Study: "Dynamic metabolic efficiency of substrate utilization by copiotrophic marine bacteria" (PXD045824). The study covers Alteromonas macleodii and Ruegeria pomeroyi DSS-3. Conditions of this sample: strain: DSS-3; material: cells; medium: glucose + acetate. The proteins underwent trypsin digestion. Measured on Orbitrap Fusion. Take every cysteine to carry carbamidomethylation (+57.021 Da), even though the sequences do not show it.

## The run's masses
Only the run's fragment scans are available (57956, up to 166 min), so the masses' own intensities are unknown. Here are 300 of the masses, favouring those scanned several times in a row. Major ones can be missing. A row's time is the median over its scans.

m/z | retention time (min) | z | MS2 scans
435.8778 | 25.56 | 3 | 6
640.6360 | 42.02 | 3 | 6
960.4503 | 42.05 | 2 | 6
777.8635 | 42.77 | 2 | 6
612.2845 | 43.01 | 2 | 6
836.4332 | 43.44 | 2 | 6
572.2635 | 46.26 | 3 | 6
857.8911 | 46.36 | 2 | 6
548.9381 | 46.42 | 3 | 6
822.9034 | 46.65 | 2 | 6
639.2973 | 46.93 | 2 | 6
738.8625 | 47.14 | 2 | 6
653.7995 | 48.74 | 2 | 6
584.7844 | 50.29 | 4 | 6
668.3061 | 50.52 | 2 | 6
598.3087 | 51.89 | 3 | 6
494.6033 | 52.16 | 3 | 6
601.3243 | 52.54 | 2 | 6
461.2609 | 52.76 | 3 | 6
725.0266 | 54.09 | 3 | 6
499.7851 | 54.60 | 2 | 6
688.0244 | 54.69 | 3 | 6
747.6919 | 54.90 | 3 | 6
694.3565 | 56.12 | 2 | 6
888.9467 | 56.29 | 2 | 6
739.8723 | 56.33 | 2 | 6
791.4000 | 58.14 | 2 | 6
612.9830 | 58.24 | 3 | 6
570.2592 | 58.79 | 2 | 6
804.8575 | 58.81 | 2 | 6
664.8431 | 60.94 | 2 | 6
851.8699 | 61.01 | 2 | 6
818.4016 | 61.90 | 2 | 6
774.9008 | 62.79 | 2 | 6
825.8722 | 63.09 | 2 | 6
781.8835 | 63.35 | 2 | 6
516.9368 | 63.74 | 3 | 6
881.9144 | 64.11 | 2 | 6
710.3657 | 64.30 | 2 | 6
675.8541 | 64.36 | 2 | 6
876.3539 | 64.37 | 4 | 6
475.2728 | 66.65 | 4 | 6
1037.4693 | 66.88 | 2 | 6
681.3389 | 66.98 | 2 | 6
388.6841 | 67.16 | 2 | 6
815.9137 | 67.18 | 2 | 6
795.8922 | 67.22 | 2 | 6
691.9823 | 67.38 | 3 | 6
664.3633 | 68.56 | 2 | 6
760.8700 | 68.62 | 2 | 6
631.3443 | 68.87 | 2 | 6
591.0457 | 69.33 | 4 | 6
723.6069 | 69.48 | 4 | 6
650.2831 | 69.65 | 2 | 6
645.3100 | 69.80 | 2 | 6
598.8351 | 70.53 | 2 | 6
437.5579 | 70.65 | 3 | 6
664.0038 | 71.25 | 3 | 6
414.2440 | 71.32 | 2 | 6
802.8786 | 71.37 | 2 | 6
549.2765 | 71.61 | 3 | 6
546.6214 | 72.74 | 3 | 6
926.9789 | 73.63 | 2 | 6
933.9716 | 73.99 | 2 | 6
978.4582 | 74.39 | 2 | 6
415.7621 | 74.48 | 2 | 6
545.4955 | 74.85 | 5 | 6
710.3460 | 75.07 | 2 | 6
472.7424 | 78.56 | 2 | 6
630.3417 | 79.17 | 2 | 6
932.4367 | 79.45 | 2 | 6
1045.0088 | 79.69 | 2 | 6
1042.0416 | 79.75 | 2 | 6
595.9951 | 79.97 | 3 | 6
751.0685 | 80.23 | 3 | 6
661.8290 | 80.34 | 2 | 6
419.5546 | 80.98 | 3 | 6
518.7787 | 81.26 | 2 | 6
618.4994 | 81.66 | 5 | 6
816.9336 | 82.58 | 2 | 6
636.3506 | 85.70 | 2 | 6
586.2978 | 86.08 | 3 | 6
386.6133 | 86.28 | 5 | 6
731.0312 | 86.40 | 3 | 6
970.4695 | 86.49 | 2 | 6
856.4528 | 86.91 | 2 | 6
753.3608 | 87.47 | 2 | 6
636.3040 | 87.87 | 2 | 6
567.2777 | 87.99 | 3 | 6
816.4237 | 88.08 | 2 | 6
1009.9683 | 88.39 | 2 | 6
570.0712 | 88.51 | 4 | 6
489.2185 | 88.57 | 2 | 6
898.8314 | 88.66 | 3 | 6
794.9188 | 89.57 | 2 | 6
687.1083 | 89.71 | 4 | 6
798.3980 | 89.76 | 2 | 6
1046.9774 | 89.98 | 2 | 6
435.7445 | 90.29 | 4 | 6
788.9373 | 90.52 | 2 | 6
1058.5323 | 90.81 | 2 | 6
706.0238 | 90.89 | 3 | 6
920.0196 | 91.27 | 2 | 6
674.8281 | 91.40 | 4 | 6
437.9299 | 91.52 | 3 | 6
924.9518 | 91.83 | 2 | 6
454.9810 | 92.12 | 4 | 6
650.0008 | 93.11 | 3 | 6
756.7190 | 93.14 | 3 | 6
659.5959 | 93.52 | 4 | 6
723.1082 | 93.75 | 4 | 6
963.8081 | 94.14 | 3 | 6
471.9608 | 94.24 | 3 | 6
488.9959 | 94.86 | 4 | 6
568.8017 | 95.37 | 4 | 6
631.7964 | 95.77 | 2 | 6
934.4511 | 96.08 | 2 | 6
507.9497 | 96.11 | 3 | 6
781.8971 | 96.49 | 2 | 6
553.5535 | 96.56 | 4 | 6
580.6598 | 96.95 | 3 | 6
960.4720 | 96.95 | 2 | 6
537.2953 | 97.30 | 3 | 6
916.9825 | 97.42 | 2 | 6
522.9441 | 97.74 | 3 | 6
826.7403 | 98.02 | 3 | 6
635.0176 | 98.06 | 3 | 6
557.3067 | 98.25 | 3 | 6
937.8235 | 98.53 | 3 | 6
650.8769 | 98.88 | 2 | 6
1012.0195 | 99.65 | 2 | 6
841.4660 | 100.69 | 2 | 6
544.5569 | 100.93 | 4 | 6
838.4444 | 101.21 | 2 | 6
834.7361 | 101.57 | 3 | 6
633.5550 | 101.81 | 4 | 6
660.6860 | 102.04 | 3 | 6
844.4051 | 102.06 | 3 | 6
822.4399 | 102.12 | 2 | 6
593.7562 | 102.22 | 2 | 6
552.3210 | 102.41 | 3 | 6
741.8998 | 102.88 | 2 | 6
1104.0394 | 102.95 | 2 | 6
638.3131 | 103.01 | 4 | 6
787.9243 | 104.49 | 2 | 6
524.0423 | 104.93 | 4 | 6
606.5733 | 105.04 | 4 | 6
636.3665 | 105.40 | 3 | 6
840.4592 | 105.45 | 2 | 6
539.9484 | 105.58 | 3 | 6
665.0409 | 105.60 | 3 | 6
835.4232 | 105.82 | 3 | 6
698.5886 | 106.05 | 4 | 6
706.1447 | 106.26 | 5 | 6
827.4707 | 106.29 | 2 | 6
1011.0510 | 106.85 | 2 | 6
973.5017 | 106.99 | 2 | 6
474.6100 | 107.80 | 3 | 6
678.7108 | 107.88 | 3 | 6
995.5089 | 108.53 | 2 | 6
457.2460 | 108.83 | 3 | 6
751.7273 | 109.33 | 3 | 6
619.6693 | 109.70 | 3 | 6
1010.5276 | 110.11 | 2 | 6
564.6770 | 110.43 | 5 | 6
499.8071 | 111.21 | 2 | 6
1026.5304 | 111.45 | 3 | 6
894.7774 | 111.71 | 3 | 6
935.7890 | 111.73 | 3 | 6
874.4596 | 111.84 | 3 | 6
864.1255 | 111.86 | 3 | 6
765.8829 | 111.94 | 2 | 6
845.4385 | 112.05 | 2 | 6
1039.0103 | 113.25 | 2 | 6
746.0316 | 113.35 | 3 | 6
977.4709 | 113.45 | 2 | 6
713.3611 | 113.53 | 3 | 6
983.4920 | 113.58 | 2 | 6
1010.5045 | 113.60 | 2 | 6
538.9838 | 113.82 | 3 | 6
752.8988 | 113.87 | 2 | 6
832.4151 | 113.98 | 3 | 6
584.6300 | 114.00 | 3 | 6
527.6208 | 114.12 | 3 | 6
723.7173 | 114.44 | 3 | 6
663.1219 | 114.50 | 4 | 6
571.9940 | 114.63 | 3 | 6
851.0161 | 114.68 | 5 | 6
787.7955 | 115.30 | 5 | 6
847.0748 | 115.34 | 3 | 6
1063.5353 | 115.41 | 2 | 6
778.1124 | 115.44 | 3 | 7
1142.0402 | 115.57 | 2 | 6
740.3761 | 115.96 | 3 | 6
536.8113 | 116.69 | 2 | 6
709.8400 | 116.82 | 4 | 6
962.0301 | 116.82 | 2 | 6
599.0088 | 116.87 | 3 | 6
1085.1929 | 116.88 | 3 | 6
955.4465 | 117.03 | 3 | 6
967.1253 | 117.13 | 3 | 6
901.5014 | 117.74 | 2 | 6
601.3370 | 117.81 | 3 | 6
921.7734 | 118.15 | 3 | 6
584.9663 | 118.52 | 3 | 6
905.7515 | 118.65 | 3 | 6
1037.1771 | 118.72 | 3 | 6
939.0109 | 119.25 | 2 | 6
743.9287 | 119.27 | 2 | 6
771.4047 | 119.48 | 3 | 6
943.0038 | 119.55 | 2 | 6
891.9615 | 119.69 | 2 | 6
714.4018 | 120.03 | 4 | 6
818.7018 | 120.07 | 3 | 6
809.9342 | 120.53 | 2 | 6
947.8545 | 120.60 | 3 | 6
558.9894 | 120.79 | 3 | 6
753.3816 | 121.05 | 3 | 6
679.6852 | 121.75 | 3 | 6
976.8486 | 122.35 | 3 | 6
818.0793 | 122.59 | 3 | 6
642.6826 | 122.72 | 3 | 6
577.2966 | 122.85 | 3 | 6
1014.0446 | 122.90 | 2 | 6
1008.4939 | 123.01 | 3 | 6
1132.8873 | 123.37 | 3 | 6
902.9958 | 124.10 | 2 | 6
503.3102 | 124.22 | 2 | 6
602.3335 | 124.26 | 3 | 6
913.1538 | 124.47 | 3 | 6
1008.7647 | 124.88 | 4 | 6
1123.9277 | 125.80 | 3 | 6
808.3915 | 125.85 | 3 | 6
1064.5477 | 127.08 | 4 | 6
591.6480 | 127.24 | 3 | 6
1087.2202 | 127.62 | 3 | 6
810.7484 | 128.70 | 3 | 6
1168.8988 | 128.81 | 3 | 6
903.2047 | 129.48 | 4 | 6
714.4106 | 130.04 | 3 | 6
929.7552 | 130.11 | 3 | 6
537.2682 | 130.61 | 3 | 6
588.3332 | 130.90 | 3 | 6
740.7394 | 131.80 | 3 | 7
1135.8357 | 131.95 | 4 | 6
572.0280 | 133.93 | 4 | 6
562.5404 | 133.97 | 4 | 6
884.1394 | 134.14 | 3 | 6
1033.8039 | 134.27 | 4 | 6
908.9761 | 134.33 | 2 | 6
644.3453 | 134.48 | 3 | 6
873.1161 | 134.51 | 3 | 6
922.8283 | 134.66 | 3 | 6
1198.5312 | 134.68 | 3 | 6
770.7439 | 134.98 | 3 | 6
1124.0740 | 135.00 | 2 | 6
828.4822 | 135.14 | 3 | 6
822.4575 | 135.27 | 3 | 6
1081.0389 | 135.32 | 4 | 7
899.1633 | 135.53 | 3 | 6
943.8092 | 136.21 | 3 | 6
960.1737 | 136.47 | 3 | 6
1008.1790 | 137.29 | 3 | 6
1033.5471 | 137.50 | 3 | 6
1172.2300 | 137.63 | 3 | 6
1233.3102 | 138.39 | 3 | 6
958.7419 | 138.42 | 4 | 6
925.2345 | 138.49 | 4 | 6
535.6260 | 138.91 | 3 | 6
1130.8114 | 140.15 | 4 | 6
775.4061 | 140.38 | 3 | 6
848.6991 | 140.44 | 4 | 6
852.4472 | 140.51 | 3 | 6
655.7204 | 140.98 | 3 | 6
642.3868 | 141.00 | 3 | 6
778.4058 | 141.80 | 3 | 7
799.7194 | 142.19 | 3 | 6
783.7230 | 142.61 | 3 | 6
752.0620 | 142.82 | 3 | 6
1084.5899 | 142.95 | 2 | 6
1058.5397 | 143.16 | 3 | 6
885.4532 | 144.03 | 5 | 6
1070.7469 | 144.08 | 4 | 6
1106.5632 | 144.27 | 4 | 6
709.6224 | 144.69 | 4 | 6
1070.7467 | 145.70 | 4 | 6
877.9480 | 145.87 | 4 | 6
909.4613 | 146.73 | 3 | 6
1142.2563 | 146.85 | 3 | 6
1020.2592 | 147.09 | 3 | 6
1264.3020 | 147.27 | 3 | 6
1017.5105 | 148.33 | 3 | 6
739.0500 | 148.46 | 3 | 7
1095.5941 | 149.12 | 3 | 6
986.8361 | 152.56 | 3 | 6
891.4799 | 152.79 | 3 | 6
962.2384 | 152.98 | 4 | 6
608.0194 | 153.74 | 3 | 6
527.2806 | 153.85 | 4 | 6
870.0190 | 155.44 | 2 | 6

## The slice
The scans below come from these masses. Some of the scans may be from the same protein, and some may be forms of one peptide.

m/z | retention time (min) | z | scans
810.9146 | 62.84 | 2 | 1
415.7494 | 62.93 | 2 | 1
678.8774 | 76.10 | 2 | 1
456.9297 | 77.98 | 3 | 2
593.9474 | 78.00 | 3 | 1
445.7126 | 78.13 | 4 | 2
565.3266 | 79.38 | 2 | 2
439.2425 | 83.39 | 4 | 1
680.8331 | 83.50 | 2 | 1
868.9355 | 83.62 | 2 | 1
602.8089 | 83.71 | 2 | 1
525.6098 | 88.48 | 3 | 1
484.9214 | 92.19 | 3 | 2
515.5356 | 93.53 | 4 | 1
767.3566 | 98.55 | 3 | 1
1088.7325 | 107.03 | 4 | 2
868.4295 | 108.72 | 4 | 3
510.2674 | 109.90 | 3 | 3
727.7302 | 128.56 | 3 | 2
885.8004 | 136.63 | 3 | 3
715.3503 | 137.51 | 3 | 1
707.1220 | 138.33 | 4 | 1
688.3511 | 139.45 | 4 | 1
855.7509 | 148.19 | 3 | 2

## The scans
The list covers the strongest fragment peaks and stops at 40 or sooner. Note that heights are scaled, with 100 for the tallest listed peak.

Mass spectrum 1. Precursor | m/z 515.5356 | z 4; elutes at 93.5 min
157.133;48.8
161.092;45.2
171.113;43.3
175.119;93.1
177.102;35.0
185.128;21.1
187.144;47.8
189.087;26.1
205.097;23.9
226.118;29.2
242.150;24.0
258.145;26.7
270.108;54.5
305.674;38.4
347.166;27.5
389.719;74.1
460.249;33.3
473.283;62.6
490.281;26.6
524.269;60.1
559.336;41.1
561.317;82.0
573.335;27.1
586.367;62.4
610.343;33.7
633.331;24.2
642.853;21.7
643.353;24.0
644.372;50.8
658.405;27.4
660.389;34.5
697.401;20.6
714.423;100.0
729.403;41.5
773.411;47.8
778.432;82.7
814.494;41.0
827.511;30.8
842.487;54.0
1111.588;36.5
Peptide call: AVSALRFPGLPGDPAHNLAR
Assignment confidence: strong
Runners-up: none close
From: Cys/Met metabolism PLP-dependent enzyme family protein (SPO3344, Q5LN68)
Ion assignments: 175.119 -> y1, 473.283 -> y4, 610.343 -> y5, 305.674 -> y5 2+, 778.432 -> y7, 389.719 -> y7 2+, 524.269 -> y10 2+, 171.113 -> b2, 258.145 -> b3, 842.487 -> b8, 814.494 -> a8, 270.108 -> int(PGD)

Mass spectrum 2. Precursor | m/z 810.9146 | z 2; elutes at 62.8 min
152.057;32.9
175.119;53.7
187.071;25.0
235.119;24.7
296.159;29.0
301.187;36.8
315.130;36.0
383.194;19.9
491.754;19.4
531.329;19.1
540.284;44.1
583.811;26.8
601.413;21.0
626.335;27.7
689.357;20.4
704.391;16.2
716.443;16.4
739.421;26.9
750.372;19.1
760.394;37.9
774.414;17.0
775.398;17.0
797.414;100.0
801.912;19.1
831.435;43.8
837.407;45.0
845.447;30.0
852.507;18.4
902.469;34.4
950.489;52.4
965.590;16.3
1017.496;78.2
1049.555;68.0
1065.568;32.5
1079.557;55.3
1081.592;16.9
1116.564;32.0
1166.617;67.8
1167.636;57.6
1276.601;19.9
Peptide call: AMGGHSDLLLGHVASR
Assignment confidence: strong
Runners-up: none close
From: Cys/Met metabolism PLP-dependent enzyme family protein (SPO3344, Q5LN68)
Ion assignments: 175.119 -> y1, 626.335 -> y6, 739.421 -> y7, 852.507 -> y8, 965.590 -> y9, 1167.636 -> y11, 775.398 -> y15 2+, 801.912 -> parent-H2O 2+

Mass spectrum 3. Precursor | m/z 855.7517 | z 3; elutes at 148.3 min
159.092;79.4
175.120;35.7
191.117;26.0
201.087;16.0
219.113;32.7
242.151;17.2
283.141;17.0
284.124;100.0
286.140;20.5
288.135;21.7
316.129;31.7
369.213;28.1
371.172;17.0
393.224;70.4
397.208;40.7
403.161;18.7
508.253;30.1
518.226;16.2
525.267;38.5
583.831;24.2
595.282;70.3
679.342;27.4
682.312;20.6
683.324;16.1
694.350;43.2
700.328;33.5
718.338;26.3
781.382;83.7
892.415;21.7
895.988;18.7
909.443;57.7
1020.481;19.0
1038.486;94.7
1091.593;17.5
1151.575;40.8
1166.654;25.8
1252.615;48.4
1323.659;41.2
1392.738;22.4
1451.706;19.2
Peptide call: TTWESLPADIQATLEQSVSDFAR
Assignment confidence: very strong
Runners-up: none close
From: TRAP dicarboxylate family transporter, DctP subunit (SPOA0335, Q5LKP6)
Ion assignments: 175.120 -> y1, 393.224 -> y3, 508.253 -> y4, 595.282 -> y5, 694.350 -> y6, 781.382 -> y7, 909.443 -> y8, 1038.486 -> y9, 1151.575 -> y10, 1252.615 -> y11, 1323.659 -> y12, 1451.706 -> y13, 518.226 -> b4, 718.338 -> b6, 892.415 -> y8-NH3, 1020.481 -> y9-H2O, 371.172 -> b3-H2O, 700.328 -> b6-H2O, 191.117 -> int(FA-CO), 219.113 -> int(FA), 242.151 -> int(IQ), 284.124 -> int(PAD), 288.135 -> int(TW), 316.129 -> int(WE), 369.213 -> int(SLPA), 397.208 -> int(LPAD), 403.161 -> int(WES), 525.267 -> int(PADIQ), 159.092 -> imm W

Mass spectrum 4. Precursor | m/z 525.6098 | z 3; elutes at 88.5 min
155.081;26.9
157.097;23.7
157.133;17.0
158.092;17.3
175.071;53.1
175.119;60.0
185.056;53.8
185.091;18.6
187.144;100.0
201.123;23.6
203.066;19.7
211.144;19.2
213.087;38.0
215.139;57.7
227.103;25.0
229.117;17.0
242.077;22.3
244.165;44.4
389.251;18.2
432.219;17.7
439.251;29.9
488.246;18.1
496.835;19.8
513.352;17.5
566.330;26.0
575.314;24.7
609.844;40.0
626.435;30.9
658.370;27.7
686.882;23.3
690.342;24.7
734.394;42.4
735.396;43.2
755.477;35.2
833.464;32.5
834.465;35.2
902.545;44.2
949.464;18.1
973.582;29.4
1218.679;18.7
Peptide call: DSGPSGTAFEIRLPK
Assignment confidence: very strong
Runners-up: none close
From: histidine kinase (SPO0541, Q5LW02)
Ion assignments: 244.165 -> y2, 513.352 -> y4, 626.435 -> y5, 755.477 -> y6, 902.545 -> y7, 973.582 -> y8, 566.330 -> y10 2+, 1218.679 -> y11, 609.844 -> y11 2+, 658.370 -> y12 2+, 439.251 -> y12 3+, 686.882 -> y13 2+, 203.066 -> b2, 185.056 -> b2-H2O, 242.077 -> b3-H2O, 175.071 -> a2

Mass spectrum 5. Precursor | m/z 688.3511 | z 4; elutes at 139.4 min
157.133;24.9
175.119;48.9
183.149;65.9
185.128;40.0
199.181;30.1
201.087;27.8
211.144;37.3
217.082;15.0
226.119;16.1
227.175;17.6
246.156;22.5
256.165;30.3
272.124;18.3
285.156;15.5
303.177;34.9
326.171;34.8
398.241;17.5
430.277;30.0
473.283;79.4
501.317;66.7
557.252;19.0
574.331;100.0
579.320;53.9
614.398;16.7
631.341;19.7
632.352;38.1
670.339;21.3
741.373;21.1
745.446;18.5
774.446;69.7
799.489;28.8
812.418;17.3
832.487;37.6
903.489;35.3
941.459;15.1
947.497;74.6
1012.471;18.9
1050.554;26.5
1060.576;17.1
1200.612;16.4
Peptide call: no reliable match

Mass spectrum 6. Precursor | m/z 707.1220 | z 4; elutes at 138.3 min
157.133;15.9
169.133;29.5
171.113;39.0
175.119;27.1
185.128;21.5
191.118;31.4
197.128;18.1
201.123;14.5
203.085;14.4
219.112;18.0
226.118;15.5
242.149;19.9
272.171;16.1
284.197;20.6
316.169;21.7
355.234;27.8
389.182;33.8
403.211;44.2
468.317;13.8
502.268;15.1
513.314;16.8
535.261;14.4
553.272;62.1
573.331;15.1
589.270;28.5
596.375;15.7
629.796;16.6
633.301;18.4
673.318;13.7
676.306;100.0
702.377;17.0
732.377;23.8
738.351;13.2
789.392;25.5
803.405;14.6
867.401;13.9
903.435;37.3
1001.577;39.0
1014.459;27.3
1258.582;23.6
Peptide call: VAIALQPVATALFANSPFFEGQPN(deam)GHK
Assignment confidence: moderate
Runners-up: none close
From: Glutamate--cysteine ligase (gshA, Q5LMD8), if the peptide is right
Ion assignments: 553.272 -> y5, 738.351 -> y7, 867.401 -> y8, 1014.459 -> y9, 1258.582 -> y11, 629.796 -> y11 2+, 673.318 -> y12 2+, 171.113 -> b2, 284.197 -> b3, 355.234 -> b4, 468.317 -> b5, 596.375 -> b6

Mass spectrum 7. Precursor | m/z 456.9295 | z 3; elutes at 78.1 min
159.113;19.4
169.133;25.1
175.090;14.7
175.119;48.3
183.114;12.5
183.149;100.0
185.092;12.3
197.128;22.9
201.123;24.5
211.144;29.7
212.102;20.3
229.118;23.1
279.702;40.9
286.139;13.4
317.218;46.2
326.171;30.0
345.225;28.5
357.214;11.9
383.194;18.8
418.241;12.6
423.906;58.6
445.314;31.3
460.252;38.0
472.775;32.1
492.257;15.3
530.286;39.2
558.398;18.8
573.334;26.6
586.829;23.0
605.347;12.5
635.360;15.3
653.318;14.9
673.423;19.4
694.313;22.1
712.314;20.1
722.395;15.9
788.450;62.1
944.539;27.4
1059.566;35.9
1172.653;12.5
Peptide call: VPLDGVDDLKGIK
Assignment confidence: very strong
Runners-up: none close
From: TRAP dicarboxylate family transporter, DctP subunit (SPOA0335, Q5LKP6)
Ion assignments: 317.218 -> y3, 159.113 -> y3 2+, 445.314 -> y4, 558.398 -> y5, 279.702 -> y5 2+, 673.423 -> y6, 788.450 -> y7, 944.539 -> y9, 472.775 -> y9 2+, 1059.566 -> y10, 530.286 -> y10 2+, 1172.653 -> y11, 586.829 -> y11 2+, 635.360 -> y12 2+, 423.906 -> y12 3+, 197.128 -> b2, 169.133 -> a2, 183.149 -> int(PL-CO), 201.123 -> int(LD-CO), 211.144 -> int(PL), 229.118 -> int(LD), 286.139 -> int(LDG), 326.171 -> int(PLD), 357.214 -> int(DLK), 383.194 -> int(PLDG)
Looks chimeric with: VDGHVDAVLDAVR, charge 3, m/z 455.91; its peaks: 175.119 -> y1, 345.225 -> y3, 460.252 -> y4, 573.334 -> y5, 694.313 -> b7

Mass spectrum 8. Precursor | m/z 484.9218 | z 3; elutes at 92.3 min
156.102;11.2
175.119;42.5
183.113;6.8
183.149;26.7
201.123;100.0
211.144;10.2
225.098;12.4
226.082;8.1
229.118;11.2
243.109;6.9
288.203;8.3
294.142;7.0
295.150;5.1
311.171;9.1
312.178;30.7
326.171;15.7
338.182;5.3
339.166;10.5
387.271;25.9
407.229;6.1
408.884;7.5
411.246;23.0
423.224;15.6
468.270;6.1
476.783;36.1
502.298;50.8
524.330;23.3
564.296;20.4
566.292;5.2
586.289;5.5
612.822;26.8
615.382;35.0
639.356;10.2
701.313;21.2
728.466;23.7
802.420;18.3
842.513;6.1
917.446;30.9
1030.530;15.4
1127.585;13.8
Peptide call: DIPPLDYDLVHR
Assignment confidence: very strong
Runners-up: none close
From: tRNA-dihydrouridine(20/20a) synthase (dusA, Q5LQV9)
Ion assignments: 175.119 -> y1, 312.178 -> y2, 411.246 -> y3, 524.330 -> y4, 639.356 -> y5, 802.420 -> y6, 917.446 -> y7, 1030.530 -> y8, 1127.585 -> y9, 564.296 -> y9 2+, 612.822 -> y10 2+, 408.884 -> y10 3+, 229.118 -> b2, 326.171 -> b3, 423.224 -> b4, 295.150 -> y2-NH3, 201.123 -> a2, 183.149 -> int(IP-CO), 211.144 -> int(IP), 586.289 -> int(PPLDY), 701.313 -> int(PPLDYD)

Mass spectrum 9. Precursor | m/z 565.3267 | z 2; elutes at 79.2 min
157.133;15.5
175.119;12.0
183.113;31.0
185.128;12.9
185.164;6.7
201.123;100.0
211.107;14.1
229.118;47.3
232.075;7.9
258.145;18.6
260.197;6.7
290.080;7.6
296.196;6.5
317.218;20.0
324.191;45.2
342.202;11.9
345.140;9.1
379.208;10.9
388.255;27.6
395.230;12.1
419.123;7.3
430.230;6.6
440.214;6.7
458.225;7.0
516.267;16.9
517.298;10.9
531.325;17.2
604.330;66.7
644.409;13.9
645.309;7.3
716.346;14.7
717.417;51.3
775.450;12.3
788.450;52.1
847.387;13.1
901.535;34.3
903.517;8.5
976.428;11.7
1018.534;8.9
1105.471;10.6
Peptide call: EVLAISEAGLK
Assignment confidence: very strong
Runners-up: none close
From: Glutamate--cysteine ligase (gshA, Q5LMD8)
Ion assignments: 260.197 -> y2, 317.218 -> y3, 388.255 -> y4, 517.298 -> y5, 604.330 -> y6, 717.417 -> y7, 788.450 -> y8, 901.535 -> y9, 229.118 -> b2, 342.202 -> b3, 211.107 -> b2-H2O, 324.191 -> b3-H2O, 395.230 -> b4-H2O, 201.123 -> a2, 157.133 -> int(LA-CO), 185.128 -> int(LA), 345.140 -> int(SEAG)
Looks chimeric with: SGIVACEEMAEHGFR, charge 3, m/z 564.92; its peaks: 175.119 -> y1, 258.145 -> b3, 379.208 -> y3, 516.267 -> y4, 645.309 -> y5, 716.346 -> y6, 847.387 -> y7, 976.428 -> y8, 1105.471 -> y9

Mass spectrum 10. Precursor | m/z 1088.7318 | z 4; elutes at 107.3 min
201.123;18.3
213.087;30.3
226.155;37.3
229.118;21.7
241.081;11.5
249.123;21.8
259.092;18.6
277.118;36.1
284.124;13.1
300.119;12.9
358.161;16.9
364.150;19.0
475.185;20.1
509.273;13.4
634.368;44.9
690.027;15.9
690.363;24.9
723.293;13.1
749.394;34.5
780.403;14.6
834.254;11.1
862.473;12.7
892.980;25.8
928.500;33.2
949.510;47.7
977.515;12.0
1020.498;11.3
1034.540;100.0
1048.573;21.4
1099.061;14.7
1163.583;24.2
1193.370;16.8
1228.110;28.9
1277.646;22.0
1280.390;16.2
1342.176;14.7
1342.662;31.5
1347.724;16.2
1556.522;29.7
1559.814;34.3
Peptide call: FESPDFDEDDEDDIEVEEEPDAPKPDAEVVSLDSFRKP
Assignment confidence: very strong
Runners-up: none close
From: Stringent starvation protein B (SPO1907, Q5LS62)
Ion assignments: 634.368 -> y5, 749.394 -> y6, 862.473 -> y7, 949.510 -> y8, 1048.573 -> y9, 1347.724 -> y12, 1559.814 -> y14, 780.403 -> y14 2+, 892.980 -> y16 2+, 928.500 -> y17 2+, 1034.540 -> y19 2+, 690.027 -> y19 3+, 1099.061 -> y20 2+, 1163.583 -> y21 2+, 1228.110 -> y22 2+, 1277.646 -> y23 2+, 277.118 -> b2, 364.150 -> b3, 723.293 -> b6, 1556.522 -> b13, 226.155 -> y2-H2O, 249.123 -> a2, 201.123 -> int(SL), 213.087 -> int(PD), 229.118 -> int(DI), 241.081 -> int(EE-H2O), 259.092 -> int(EE), 284.124 -> int(PDA), 300.119 -> int(SPD), 358.161 -> int(DIE), 475.185 -> int(PDFD), 509.273 -> int(PDAPK), 690.363 -> y19 3+ isotope

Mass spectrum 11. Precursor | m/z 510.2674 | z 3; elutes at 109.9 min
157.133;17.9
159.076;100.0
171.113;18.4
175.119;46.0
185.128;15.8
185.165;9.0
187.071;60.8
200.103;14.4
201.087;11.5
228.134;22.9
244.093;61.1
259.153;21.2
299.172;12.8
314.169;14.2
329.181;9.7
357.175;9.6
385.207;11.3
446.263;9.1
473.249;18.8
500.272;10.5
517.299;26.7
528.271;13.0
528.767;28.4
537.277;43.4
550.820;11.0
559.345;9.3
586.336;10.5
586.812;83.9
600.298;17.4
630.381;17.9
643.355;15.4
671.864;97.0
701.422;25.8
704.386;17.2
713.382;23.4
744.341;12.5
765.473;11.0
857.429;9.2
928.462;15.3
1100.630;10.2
Peptide call: DAGLVQAIEDWRR
Assignment confidence: very strong
Runners-up: none close
From: Cys/Met metabolism PLP-dependent enzyme family protein (SPO3344, Q5LN68)
Ion assignments: 175.119 -> y1, 517.299 -> y3, 259.153 -> y3 2+, 473.249 -> y7 2+, 537.277 -> y8 2+, 586.812 -> y9 2+, 643.355 -> y10 2+, 671.864 -> y11 2+, 187.071 -> b2, 244.093 -> b3, 357.175 -> b4, 500.272 -> y3-NH3, 744.341 -> y5-NH3, 857.429 -> y6-NH3, 928.462 -> y7-NH3, 528.271 -> y8-H2O 2+, 528.767 -> y8-NH3 2+, 159.076 -> a2, 329.181 -> a4, 157.133 -> int(AI-CO), 171.113 -> int(GL), 185.128 -> int(AI), 200.103 -> int(QA), 228.134 -> int(VQ), 299.172 -> int(VQA), 314.169 -> int(AIE)
Looks chimeric with: VKGDAEILAAIEAVK, charge 3, m/z 509.63; its peaks: 446.263 -> y4, 559.345 -> y5, 600.298 -> b6, 630.381 -> y6, 701.422 -> y7, 713.382 -> b7

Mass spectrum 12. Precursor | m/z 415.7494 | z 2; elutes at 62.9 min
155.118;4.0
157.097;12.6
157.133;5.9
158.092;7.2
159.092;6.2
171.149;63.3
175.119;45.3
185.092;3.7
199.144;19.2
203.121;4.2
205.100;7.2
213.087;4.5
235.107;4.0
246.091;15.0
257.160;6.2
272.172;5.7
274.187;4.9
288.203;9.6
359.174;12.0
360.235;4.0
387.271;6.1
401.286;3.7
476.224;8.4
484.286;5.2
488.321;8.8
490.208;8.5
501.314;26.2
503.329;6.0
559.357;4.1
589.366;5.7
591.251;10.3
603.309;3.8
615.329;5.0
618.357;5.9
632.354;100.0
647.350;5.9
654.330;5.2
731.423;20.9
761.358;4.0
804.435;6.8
Peptide call: VVMNLVR
Assignment confidence: very strong
Runners-up: none close
From: histidine kinase (SPO0541, Q5LW02)
Ion assignments: 175.119 -> y1, 274.187 -> y2, 387.271 -> y3, 501.314 -> y4, 632.354 -> y5, 731.423 -> y6, 199.144 -> b2, 158.092 -> y1-NH3, 257.160 -> y2-NH3, 484.286 -> y4-NH3, 615.329 -> y5-NH3, 171.149 -> a2, 246.091 -> int(MN), 359.174 -> int(MNL)

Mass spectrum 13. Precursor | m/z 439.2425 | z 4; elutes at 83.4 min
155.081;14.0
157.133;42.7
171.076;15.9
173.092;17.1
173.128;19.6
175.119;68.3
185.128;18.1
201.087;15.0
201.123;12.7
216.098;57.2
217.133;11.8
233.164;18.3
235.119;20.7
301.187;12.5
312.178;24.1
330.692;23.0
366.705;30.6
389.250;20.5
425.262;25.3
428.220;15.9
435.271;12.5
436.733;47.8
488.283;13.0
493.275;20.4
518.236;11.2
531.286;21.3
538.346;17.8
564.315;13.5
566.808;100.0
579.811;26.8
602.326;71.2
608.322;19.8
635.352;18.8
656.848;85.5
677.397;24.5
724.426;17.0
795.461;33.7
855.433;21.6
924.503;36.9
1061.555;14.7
Peptide call: ISGAIPGPHEAWLLHR
Assignment confidence: very strong
Runners-up: none close
From: Cys/Met metabolism PLP-dependent enzyme family protein (SPO3344, Q5LN68)
Ion assignments: 175.119 -> y1, 312.178 -> y2, 425.262 -> y3, 538.346 -> y4, 724.426 -> y5, 795.461 -> y6, 924.503 -> y7, 1061.555 -> y8, 531.286 -> y8 2+, 579.811 -> y9 2+, 608.322 -> y10 2+, 656.848 -> y11 2+, 201.123 -> b2, 173.128 -> a2, 216.098 -> int(SGA), 518.236 -> int(PGPHE)

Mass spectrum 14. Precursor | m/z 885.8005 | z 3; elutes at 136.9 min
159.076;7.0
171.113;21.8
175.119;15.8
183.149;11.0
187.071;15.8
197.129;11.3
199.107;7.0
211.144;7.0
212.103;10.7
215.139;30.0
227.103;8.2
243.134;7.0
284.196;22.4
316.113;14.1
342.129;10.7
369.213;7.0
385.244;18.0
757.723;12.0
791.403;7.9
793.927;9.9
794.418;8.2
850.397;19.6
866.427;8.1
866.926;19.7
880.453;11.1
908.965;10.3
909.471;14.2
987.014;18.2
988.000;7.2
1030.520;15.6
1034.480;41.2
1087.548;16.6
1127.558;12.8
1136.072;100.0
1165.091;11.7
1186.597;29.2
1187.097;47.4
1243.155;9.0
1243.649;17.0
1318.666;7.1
Peptide call: GIITPNSGVTELREAEEALQMLQR
Assignment confidence: strong
Runners-up: none close
From: histidine kinase (SPO0541, Q5LW02)
Ion assignments: 175.119 -> y1, 793.927 -> y13 2+, 908.965 -> y15 2+, 987.014 -> y17 2+, 1030.520 -> y18 2+, 1087.548 -> y19 2+, 1136.072 -> y20 2+, 1186.597 -> y21 2+, 791.403 -> y21 3+, 171.113 -> b2, 284.196 -> b3, 385.244 -> b4, 1127.558 -> y20-NH3 2+, 197.129 -> int(IT-H2O), 199.107 -> int(TP), 212.103 -> int(PN), 215.139 -> int(IT), 243.134 -> int(EL), 909.471 -> y15 2+ isotope, 1187.097 -> y21 2+ isotope

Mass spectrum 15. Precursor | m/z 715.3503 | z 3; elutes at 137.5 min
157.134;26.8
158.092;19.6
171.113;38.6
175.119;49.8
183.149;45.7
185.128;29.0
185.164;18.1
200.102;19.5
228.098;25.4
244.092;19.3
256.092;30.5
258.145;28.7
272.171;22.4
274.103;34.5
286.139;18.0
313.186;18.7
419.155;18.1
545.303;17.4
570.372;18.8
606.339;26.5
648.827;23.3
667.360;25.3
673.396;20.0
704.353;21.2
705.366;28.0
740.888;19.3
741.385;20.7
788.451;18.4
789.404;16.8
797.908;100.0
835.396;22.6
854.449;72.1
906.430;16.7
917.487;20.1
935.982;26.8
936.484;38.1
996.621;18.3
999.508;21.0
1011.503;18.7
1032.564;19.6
Peptide call: DGTYINALGQSFRDFLNGR
Assignment confidence: strong
Runners-up: none close
From: Glutamate--cysteine ligase (gshA, Q5LMD8)
Ion assignments: 175.119 -> y1, 606.339 -> y5, 648.827 -> y11 2+, 705.366 -> y12 2+, 740.888 -> y13 2+, 797.908 -> y14 2+, 854.449 -> y15 2+, 935.982 -> y16 2+, 274.103 -> b3, 158.092 -> y1-NH3, 256.092 -> b3-H2O, 419.155 -> b4-H2O, 157.134 -> int(AL-CO), 171.113 -> int(LG), 185.128 -> int(AL), 741.385 -> y13 2+ isotope, 936.484 -> y16 2+ isotope

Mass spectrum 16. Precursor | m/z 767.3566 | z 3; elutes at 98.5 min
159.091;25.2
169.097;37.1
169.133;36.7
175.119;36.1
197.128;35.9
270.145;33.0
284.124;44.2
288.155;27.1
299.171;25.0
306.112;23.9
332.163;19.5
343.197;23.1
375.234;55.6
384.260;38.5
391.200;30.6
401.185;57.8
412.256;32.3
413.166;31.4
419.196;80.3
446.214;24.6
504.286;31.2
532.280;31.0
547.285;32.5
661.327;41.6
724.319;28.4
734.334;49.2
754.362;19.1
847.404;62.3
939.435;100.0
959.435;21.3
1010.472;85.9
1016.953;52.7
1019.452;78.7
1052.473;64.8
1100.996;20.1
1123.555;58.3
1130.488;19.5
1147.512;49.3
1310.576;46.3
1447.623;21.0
Peptide call: VPADELLDHYQGDWNGDLSR
Assignment confidence: very strong
Runners-up: none close
From: Glutamate--cysteine ligase (gshA, Q5LMD8)
Ion assignments: 175.119 -> y1, 375.234 -> y3, 547.285 -> y5, 661.327 -> y6, 847.404 -> y7, 1019.452 -> y9, 1147.512 -> y10, 1310.576 -> y11, 1447.623 -> y12, 724.319 -> y12 2+, 959.435 -> y16 2+, 1016.953 -> y17 2+, 1052.473 -> y18 2+, 1100.996 -> y19 2+, 734.334 -> y19 3+, 197.128 -> b2, 1130.488 -> y10-NH3, 169.133 -> a2, 169.097 -> int(PA), 284.124 -> int(PAD), 413.166 -> int(PADE), 159.091 -> imm W
Looks chimeric with: GLAGLIAPTANSYMR, charge 2, m/z 767.90; its peaks: 299.171 -> b4, 412.256 -> b5, 939.435 -> y8, 1010.472 -> y9, 1123.555 -> y10

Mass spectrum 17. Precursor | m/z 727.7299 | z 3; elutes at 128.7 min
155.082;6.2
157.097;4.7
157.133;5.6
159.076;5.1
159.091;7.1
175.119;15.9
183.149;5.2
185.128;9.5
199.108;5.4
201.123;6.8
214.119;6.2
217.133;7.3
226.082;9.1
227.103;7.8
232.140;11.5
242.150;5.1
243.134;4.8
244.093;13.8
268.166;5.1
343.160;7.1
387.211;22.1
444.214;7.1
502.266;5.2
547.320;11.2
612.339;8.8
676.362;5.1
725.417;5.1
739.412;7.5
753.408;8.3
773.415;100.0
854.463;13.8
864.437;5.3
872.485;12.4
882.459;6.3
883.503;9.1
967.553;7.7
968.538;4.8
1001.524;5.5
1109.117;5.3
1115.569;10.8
Peptide call: LALGEGAIEIVNEVPETLSAR
Assignment confidence: very strong
Runners-up: none close
From: histidine kinase (SPO0541, Q5LW02)
Ion assignments: 175.119 -> y1, 547.320 -> y5, 676.362 -> y6, 773.415 -> y7, 387.211 -> y7 2+, 872.485 -> y8, 1001.524 -> y9, 1115.569 -> y10, 185.128 -> b2, 612.339 -> b7, 725.417 -> b8, 854.463 -> b9, 967.553 -> b10, 157.133 -> a2, 159.076 -> int(SA), 199.108 -> int(PE-CO), 201.123 -> int(LS), 214.119 -> int(VN), 226.082 -> int(NE-H2O), 227.103 -> int(PE), 242.150 -> int(ALG), 243.134 -> int(IE), 244.093 -> int(NE), 343.160 -> int(VNE)

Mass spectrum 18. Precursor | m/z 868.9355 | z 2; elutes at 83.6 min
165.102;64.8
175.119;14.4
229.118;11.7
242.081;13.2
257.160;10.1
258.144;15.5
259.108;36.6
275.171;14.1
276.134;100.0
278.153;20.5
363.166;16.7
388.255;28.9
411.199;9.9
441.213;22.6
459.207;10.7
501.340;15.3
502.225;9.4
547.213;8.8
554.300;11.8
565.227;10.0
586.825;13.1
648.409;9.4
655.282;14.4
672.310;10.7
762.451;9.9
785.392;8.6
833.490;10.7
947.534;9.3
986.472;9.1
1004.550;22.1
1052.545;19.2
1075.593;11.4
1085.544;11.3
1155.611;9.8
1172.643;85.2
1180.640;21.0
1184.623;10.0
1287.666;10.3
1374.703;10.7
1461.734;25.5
Peptide call: FQSSDPAGNANFILQK
Assignment confidence: very strong
Runners-up: none close
From: TRAP dicarboxylate family transporter, DctP subunit (SPOA0335, Q5LKP6)
Ion assignments: 275.171 -> y2, 388.255 -> y3, 501.340 -> y4, 648.409 -> y5, 762.451 -> y6, 833.490 -> y7, 947.534 -> y8, 1004.550 -> y9, 1075.593 -> y10, 1172.643 -> y11, 586.825 -> y11 2+, 1287.666 -> y12, 1374.703 -> y13, 1461.734 -> y14, 276.134 -> b2, 363.166 -> b3, 565.227 -> b5, 257.160 -> y2-H2O, 258.144 -> y2-NH3, 1155.611 -> y11-NH3, 259.108 -> b2-NH3, 547.213 -> b5-H2O, 411.199 -> int(PAGNA)
Looks chimeric with: IDETVKANDVVLYMK, charge 2, m/z 869.46; its peaks: 229.118 -> b2, 278.153 -> y2, 459.207 -> b4, 554.300 -> y4, 1052.545 -> y9, 1085.544 -> b10, 1180.640 -> y10, 1184.623 -> b11

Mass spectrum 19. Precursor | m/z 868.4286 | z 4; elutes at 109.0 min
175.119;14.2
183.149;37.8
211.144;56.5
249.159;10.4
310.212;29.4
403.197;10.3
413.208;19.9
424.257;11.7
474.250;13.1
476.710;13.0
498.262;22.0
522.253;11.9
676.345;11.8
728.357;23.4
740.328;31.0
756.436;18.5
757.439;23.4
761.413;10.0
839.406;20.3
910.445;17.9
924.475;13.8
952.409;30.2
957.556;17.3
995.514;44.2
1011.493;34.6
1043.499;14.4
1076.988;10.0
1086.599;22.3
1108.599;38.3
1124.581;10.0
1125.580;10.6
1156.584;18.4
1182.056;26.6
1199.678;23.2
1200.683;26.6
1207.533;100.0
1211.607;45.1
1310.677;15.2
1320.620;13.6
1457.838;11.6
Peptide call: GAGLDKGEPVALPLVQSSMYHLPGTPDGSNSYGR
Assignment confidence: strong
Runners-up: none close
From: Cys/Met metabolism PLP-dependent enzyme family protein (SPO3344, Q5LN68)
Ion assignments: 175.119 -> y1, 740.328 -> y7, 952.409 -> y9, 476.710 -> y9 2+, 1207.533 -> y12, 1320.620 -> y13, 1076.988 -> y20 2+, 1182.056 -> y22 2+, 728.357 -> b8, 413.208 -> b9 2+, 924.475 -> b10, 995.514 -> b11, 498.262 -> b11 2+, 1108.599 -> b12, 183.149 -> int(LP-CO), 211.144 -> int(LP), 310.212 -> int(PLV)

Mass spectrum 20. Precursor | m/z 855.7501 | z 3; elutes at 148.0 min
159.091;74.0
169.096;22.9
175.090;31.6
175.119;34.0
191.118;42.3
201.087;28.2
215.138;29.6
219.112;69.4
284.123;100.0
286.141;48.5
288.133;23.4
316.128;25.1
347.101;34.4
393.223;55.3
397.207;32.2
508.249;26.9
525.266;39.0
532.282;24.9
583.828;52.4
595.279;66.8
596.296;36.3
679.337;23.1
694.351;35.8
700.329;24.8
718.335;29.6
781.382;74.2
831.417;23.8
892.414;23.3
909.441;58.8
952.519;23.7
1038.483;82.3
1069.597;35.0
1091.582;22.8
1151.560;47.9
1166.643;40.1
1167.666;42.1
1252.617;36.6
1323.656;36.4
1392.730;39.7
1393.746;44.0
The same precursor as scan 3 and at about the same time. The peaks in common include scan 3's y5, y6, y7, y8, y9, y10, y11 and y12.
Peptide call: TTWESLPADIQATLEQSVSDFAR
Assignment confidence: very strong
Runners-up: none close
From: TRAP dicarboxylate family transporter, DctP subunit (SPOA0335, Q5LKP6)
Ion assignments: 175.119 -> y1, 393.223 -> y3, 508.249 -> y4, 595.279 -> y5, 694.351 -> y6, 781.382 -> y7, 909.441 -> y8, 1038.483 -> y9, 1151.560 -> y10, 1252.617 -> y11, 1323.656 -> y12, 718.335 -> b6, 892.414 -> y8-NH3, 831.417 -> y15-H2O 2+, 700.329 -> b6-H2O, 169.096 -> int(PA), 191.118 -> int(FA-CO), 215.138 -> int(TL), 219.112 -> int(FA), 284.123 -> int(PAD), 288.133 -> int(TW), 316.128 -> int(WE), 397.207 -> int(LPAD), 525.266 -> int(PADIQ), 159.091 -> imm W

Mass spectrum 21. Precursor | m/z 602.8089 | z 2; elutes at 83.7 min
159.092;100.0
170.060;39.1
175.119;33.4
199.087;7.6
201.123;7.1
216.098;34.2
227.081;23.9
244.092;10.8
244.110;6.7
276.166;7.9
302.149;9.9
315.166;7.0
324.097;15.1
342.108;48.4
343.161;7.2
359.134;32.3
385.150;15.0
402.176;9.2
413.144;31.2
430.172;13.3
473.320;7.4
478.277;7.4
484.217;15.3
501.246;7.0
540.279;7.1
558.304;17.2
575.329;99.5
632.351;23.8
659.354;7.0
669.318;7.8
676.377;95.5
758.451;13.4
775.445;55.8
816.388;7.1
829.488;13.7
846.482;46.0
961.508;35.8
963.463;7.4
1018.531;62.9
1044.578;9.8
Peptide call: WGDAVTPGFVR
Assignment confidence: very strong
Runners-up: none close
From: Cys/Met metabolism PLP-dependent enzyme family protein (SPO3344, Q5LN68)
Ion assignments: 175.119 -> y1, 478.277 -> y4, 575.329 -> y5, 676.377 -> y6, 775.445 -> y7, 846.482 -> y8, 961.508 -> y9, 1018.531 -> y10, 244.110 -> b2, 359.134 -> b3, 430.172 -> b4, 558.304 -> y5-NH3, 659.354 -> y6-NH3, 402.176 -> a4, 201.123 -> int(VT), 244.092 -> int(GDA), 302.149 -> int(PGF), 343.161 -> int(GDAV), 159.092 -> imm W
Looks chimeric with: TNIAGVGFSQAGLDAVKR, charge 3, m/z 601.99; its peaks: 216.098 -> b2, 473.320 -> y4, 758.451 -> y7, 829.488 -> y8, 1044.578 -> y10

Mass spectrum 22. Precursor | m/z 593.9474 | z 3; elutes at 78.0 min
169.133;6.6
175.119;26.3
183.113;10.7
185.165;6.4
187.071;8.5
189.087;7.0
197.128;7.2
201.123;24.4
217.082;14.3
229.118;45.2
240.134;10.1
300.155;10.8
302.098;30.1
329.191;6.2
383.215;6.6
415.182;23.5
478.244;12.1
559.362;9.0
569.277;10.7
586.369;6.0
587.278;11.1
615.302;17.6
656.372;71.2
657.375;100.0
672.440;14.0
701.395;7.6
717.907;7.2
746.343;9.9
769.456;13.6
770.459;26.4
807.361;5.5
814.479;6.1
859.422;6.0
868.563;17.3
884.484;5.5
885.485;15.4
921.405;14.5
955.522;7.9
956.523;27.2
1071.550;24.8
Peptide call: SRDIDYGNLMHTAMR
Assignment confidence: very strong
Runners-up: none close
From: Stringent starvation protein B (SPO1907, Q5LS62)
Ion assignments: 175.119 -> y1, 478.244 -> y4, 615.302 -> y5, 746.343 -> y6, 859.422 -> y7, 587.278 -> b5, 807.361 -> b7, 921.405 -> b8

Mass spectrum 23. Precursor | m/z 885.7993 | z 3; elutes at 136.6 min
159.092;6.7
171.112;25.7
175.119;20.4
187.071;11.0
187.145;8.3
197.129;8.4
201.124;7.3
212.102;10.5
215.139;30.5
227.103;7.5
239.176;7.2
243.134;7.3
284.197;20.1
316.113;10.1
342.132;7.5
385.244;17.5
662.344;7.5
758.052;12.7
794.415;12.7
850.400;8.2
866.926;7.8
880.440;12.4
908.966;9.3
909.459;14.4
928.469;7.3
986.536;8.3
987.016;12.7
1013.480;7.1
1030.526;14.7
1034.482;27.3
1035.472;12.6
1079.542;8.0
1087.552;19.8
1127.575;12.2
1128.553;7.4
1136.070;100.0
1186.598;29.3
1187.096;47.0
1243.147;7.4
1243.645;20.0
The same precursor as scan 14 and at about the same time. Shared peaks include that scan's b4, y1, y15 2+, y17 2+, y18 2+, y19 2+, y20 2+ and y21 2+.
Peptide call: GIITPNSGVTELREAEEALQMLQR
Assignment confidence: strong
Runners-up: none close
From: histidine kinase (SPO0541, Q5LW02)
Ion assignments: 175.119 -> y1, 908.966 -> y15 2+, 987.016 -> y17 2+, 1030.526 -> y18 2+, 1087.552 -> y19 2+, 1136.070 -> y20 2+, 1186.598 -> y21 2+, 1243.147 -> y22 2+, 171.112 -> b2, 284.197 -> b3, 385.244 -> b4, 187.145 -> int(IT-CO), 197.129 -> int(IT-H2O), 201.124 -> int(VT), 212.102 -> int(PN), 215.139 -> int(IT), 243.134 -> int(EL), 1187.096 -> y21 2+ isotope, 1243.645 -> y22 2+ isotope

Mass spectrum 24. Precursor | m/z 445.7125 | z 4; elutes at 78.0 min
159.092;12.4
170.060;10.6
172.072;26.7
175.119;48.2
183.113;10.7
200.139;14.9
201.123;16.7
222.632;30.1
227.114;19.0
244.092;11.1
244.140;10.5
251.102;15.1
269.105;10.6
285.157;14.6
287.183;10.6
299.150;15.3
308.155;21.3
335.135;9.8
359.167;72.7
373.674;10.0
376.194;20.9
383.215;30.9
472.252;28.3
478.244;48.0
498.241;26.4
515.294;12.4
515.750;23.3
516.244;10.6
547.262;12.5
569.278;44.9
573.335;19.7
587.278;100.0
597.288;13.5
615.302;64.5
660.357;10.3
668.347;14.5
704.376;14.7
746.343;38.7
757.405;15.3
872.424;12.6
Same neutral mass as scan 22, at another charge and at about the same time. Recurring here: that scan's b5, y1, y4, y5 and y6.
Peptide call: SRDIDYGNLMHTAMR
Assignment confidence: very strong
Runners-up: none close
From: Stringent starvation protein B (SPO1907, Q5LS62)
Ion assignments: 175.119 -> y1, 478.244 -> y4, 615.302 -> y5, 308.155 -> y5 2+, 746.343 -> y6, 373.674 -> y6 2+, 515.750 -> y9 2+, 244.140 -> b2, 359.167 -> b3, 472.252 -> b4, 587.278 -> b5, 299.150 -> y5-H2O 2+, 227.114 -> b2-NH3, 172.072 -> int(GN), 269.105 -> int(MH), 285.157 -> int(GNL), 335.135 -> int(YGN)
Looks chimeric with: IDQRFPLDQVADAHR, charge 4, m/z 445.98; its peaks: 383.215 -> y3, 498.241 -> y4, 569.278 -> y5, 668.347 -> y6

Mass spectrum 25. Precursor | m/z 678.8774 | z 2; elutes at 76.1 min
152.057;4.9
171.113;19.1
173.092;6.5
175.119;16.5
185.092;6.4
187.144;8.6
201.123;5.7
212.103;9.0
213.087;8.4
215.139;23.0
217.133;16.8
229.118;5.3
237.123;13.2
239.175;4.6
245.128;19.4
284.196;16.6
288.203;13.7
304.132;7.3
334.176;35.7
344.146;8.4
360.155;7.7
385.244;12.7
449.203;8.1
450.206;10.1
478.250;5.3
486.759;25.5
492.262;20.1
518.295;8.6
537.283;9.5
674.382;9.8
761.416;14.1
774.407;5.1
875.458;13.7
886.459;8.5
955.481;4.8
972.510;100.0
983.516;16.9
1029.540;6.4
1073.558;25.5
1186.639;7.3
Compared with scan 23, the neutral mass is about 1298.64 Da lighter. The peaks in common include scan 23's b2, b3, b4 and y1. Moved by the same mass, divided by the ion's charge: that scan's y20 2+ to 486.759 (y9 2+ here), y21 2+ to 537.283 (y10 2+ here).
Peptide call: GIITPNSGVTELR
Assignment confidence: very strong
Runners-up: none close
From: histidine kinase (SPO0541, Q5LW02)
Ion assignments: 175.119 -> y1, 288.203 -> y2, 518.295 -> y4, 674.382 -> y6, 761.416 -> y7, 875.458 -> y8, 972.510 -> y9, 486.759 -> y9 2+, 1073.558 -> y10, 537.283 -> y10 2+, 1186.639 -> y11, 171.113 -> b2, 284.196 -> b3, 385.244 -> b4, 955.481 -> y9-NH3, 478.250 -> y9-NH3 2+, 187.144 -> int(IT-CO), 201.123 -> int(VT), 212.103 -> int(PN), 215.139 -> int(IT)

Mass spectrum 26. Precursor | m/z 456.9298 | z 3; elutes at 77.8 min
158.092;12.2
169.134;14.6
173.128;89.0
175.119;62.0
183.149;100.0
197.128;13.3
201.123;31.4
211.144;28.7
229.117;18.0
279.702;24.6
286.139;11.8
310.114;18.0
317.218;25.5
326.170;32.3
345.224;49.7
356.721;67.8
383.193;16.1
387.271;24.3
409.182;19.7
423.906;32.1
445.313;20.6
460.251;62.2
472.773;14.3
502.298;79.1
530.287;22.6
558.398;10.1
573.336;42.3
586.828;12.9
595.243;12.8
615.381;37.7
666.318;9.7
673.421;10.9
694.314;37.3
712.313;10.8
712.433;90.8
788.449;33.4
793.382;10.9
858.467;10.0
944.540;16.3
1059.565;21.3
Same precursor as scan 7 and at about the same time. Shared peaks include scan 7's y6, y7, y9, y9 2+, y10, y10 2+, y11 2+ and y12 3+.
Peptide call: VPLDGVDDLKGIK
Assignment confidence: very strong
Runners-up: none close
From: TRAP dicarboxylate family transporter, DctP subunit (SPOA0335, Q5LKP6)
Ion assignments: 317.218 -> y3, 445.313 -> y4, 558.398 -> y5, 279.702 -> y5 2+, 673.421 -> y6, 788.449 -> y7, 944.540 -> y9, 472.773 -> y9 2+, 1059.565 -> y10, 530.287 -> y10 2+, 586.828 -> y11 2+, 423.906 -> y12 3+, 197.128 -> b2, 169.134 -> a2
Looks chimeric with: VDGHVDAVLDAVR, charge 3, m/z 455.91; its peaks: 175.119 -> y1, 345.224 -> y3, 409.182 -> b4, 460.251 -> y4, 573.336 -> y5, 694.314 -> b7, 793.382 -> b8, 858.467 -> y8

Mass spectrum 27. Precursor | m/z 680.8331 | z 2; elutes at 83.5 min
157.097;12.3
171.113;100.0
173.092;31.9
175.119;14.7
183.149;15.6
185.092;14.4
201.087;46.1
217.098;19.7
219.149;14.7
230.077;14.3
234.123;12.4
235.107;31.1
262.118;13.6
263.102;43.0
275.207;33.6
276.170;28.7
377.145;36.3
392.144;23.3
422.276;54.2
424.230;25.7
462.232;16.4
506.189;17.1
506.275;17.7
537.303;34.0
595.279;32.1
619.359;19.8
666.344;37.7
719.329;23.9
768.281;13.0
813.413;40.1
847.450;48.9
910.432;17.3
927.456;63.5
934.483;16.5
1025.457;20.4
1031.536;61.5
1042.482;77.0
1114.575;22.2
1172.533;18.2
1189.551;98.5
Peptide call: AEEPSPMLTMVR
Assignment confidence: very strong
Runners-up: none close
From: histidine kinase (SPO0541, Q5LW02)
Ion assignments: 175.119 -> y1, 506.275 -> y4, 619.359 -> y5, 847.450 -> y7, 424.230 -> y7 2+, 934.483 -> y8, 1031.536 -> y9, 201.087 -> b2, 173.092 -> a2
Looks chimeric with: AVFDNFEDFKK, charge 2, m/z 680.33; its peaks: 171.113 -> b2, 275.207 -> y2, 422.276 -> y3, 537.303 -> y4, 666.344 -> y5, 813.413 -> y6, 927.456 -> y7, 1042.482 -> y8, 1189.551 -> y9

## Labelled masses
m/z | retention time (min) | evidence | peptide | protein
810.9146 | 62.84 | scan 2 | AMGGHSDLLLGHVASR | Cys/Met metabolism PLP-dependent enzyme family protein (Q5LN68)
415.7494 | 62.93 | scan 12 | VVMNLVR | histidine kinase (Q5LW02)
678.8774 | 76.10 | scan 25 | GIITPNSGVTELR | histidine kinase (Q5LW02)
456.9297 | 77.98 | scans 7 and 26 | VPLDGVDDLKGIK | TRAP dicarboxylate family transporter, DctP subunit (Q5LKP6)
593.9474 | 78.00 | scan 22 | SRDIDYGNLMHTAMR | Stringent starvation protein B (Q5LS62)
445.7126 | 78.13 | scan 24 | SRDIDYGNLMHTAMR | Stringent starvation protein B (Q5LS62)
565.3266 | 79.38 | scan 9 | EVLAISEAGLK | gshA
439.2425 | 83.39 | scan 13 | ISGAIPGPHEAWLLHR | Cys/Met metabolism PLP-dependent enzyme family protein (Q5LN68)
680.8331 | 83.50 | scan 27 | AEEPSPMLTMVR | histidine kinase (Q5LW02)
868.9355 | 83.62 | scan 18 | FQSSDPAGNANFILQK | TRAP dicarboxylate family transporter, DctP subunit (Q5LKP6)
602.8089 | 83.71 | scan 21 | WGDAVTPGFVR | Cys/Met metabolism PLP-dependent enzyme family protein (Q5LN68)
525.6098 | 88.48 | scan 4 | DSGPSGTAFEIRLPK | histidine kinase (Q5LW02)
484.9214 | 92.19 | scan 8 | DIPPLDYDLVHR | dusA
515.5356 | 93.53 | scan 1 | AVSALRFPGLPGDPAHNLAR | Cys/Met metabolism PLP-dependent enzyme family protein (Q5LN68)
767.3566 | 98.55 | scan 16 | VPADELLDHYQGDWNGDLSR | gshA
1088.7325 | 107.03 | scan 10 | FESPDFDEDDEDDIEVEEEPDAPKPDAEVVSLDSFRKP | Stringent starvation protein B (Q5LS62)
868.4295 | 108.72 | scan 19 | GAGLDKGEPVALPLVQSSMYHLPGTPDGSNSYGR | Cys/Met metabolism PLP-dependent enzyme family protein (Q5LN68)
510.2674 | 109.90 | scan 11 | DAGLVQAIEDWRR | Cys/Met metabolism PLP-dependent enzyme family protein (Q5LN68)
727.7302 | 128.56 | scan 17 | LALGEGAIEIVNEVPETLSAR | histidine kinase (Q5LW02)
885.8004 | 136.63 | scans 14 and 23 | GIITPNSGVTELREAEEALQMLQR | histidine kinase (Q5LW02)
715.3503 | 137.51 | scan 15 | DGTYINALGQSFRDFLNGR | gshA
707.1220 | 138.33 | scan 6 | VAIALQPVATALFANSPFFEGQPN(deam)GHK (uncertain) | gshA, if the peptide is right
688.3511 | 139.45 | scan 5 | no label | -
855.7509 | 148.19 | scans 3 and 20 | TTWESLPADIQATLEQSVSDFAR | TRAP dicarboxylate family transporter, DctP subunit (Q5LKP6)

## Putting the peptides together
- Scans 1, 2, 11, 13, 19 and 21: 6 peptides of Cys/Met metabolism PLP-dependent enzyme family protein (SPO3344, Q5LN68). These scans cover residues 9-42, 189-233, 261-280 and 329-339 of its 361 residues.
- Scans 3, 7, 18, 20 and 26: 3 peptides of TRAP dicarboxylate family transporter, DctP subunit (SPOA0335, Q5LKP6). These scans cover residues 31-46, 157-169 and 246-268 of its 339 residues.
- Scans 4, 12, 14, 17, 23, 25 and 27: 6 peptides of histidine kinase (SPO0541, Q5LW02). These scans cover residues 204-227, 302-313, 327-347, 356-362 and 442-456 of its 461 residues.
- Scans 9, 15 and 16: 3 peptides of Glutamate--cysteine ligase (gshA, Q5LMD8). These scans cover residues 269-287, 390-400 and 430-449 of its 456 residues. Scan 6 may belong here too.
- Scans 10, 22 and 24: 2 peptides of Stringent starvation protein B (SPO1907, Q5LS62). These scans cover residues 2-16 and 114-151 of its 151 residues.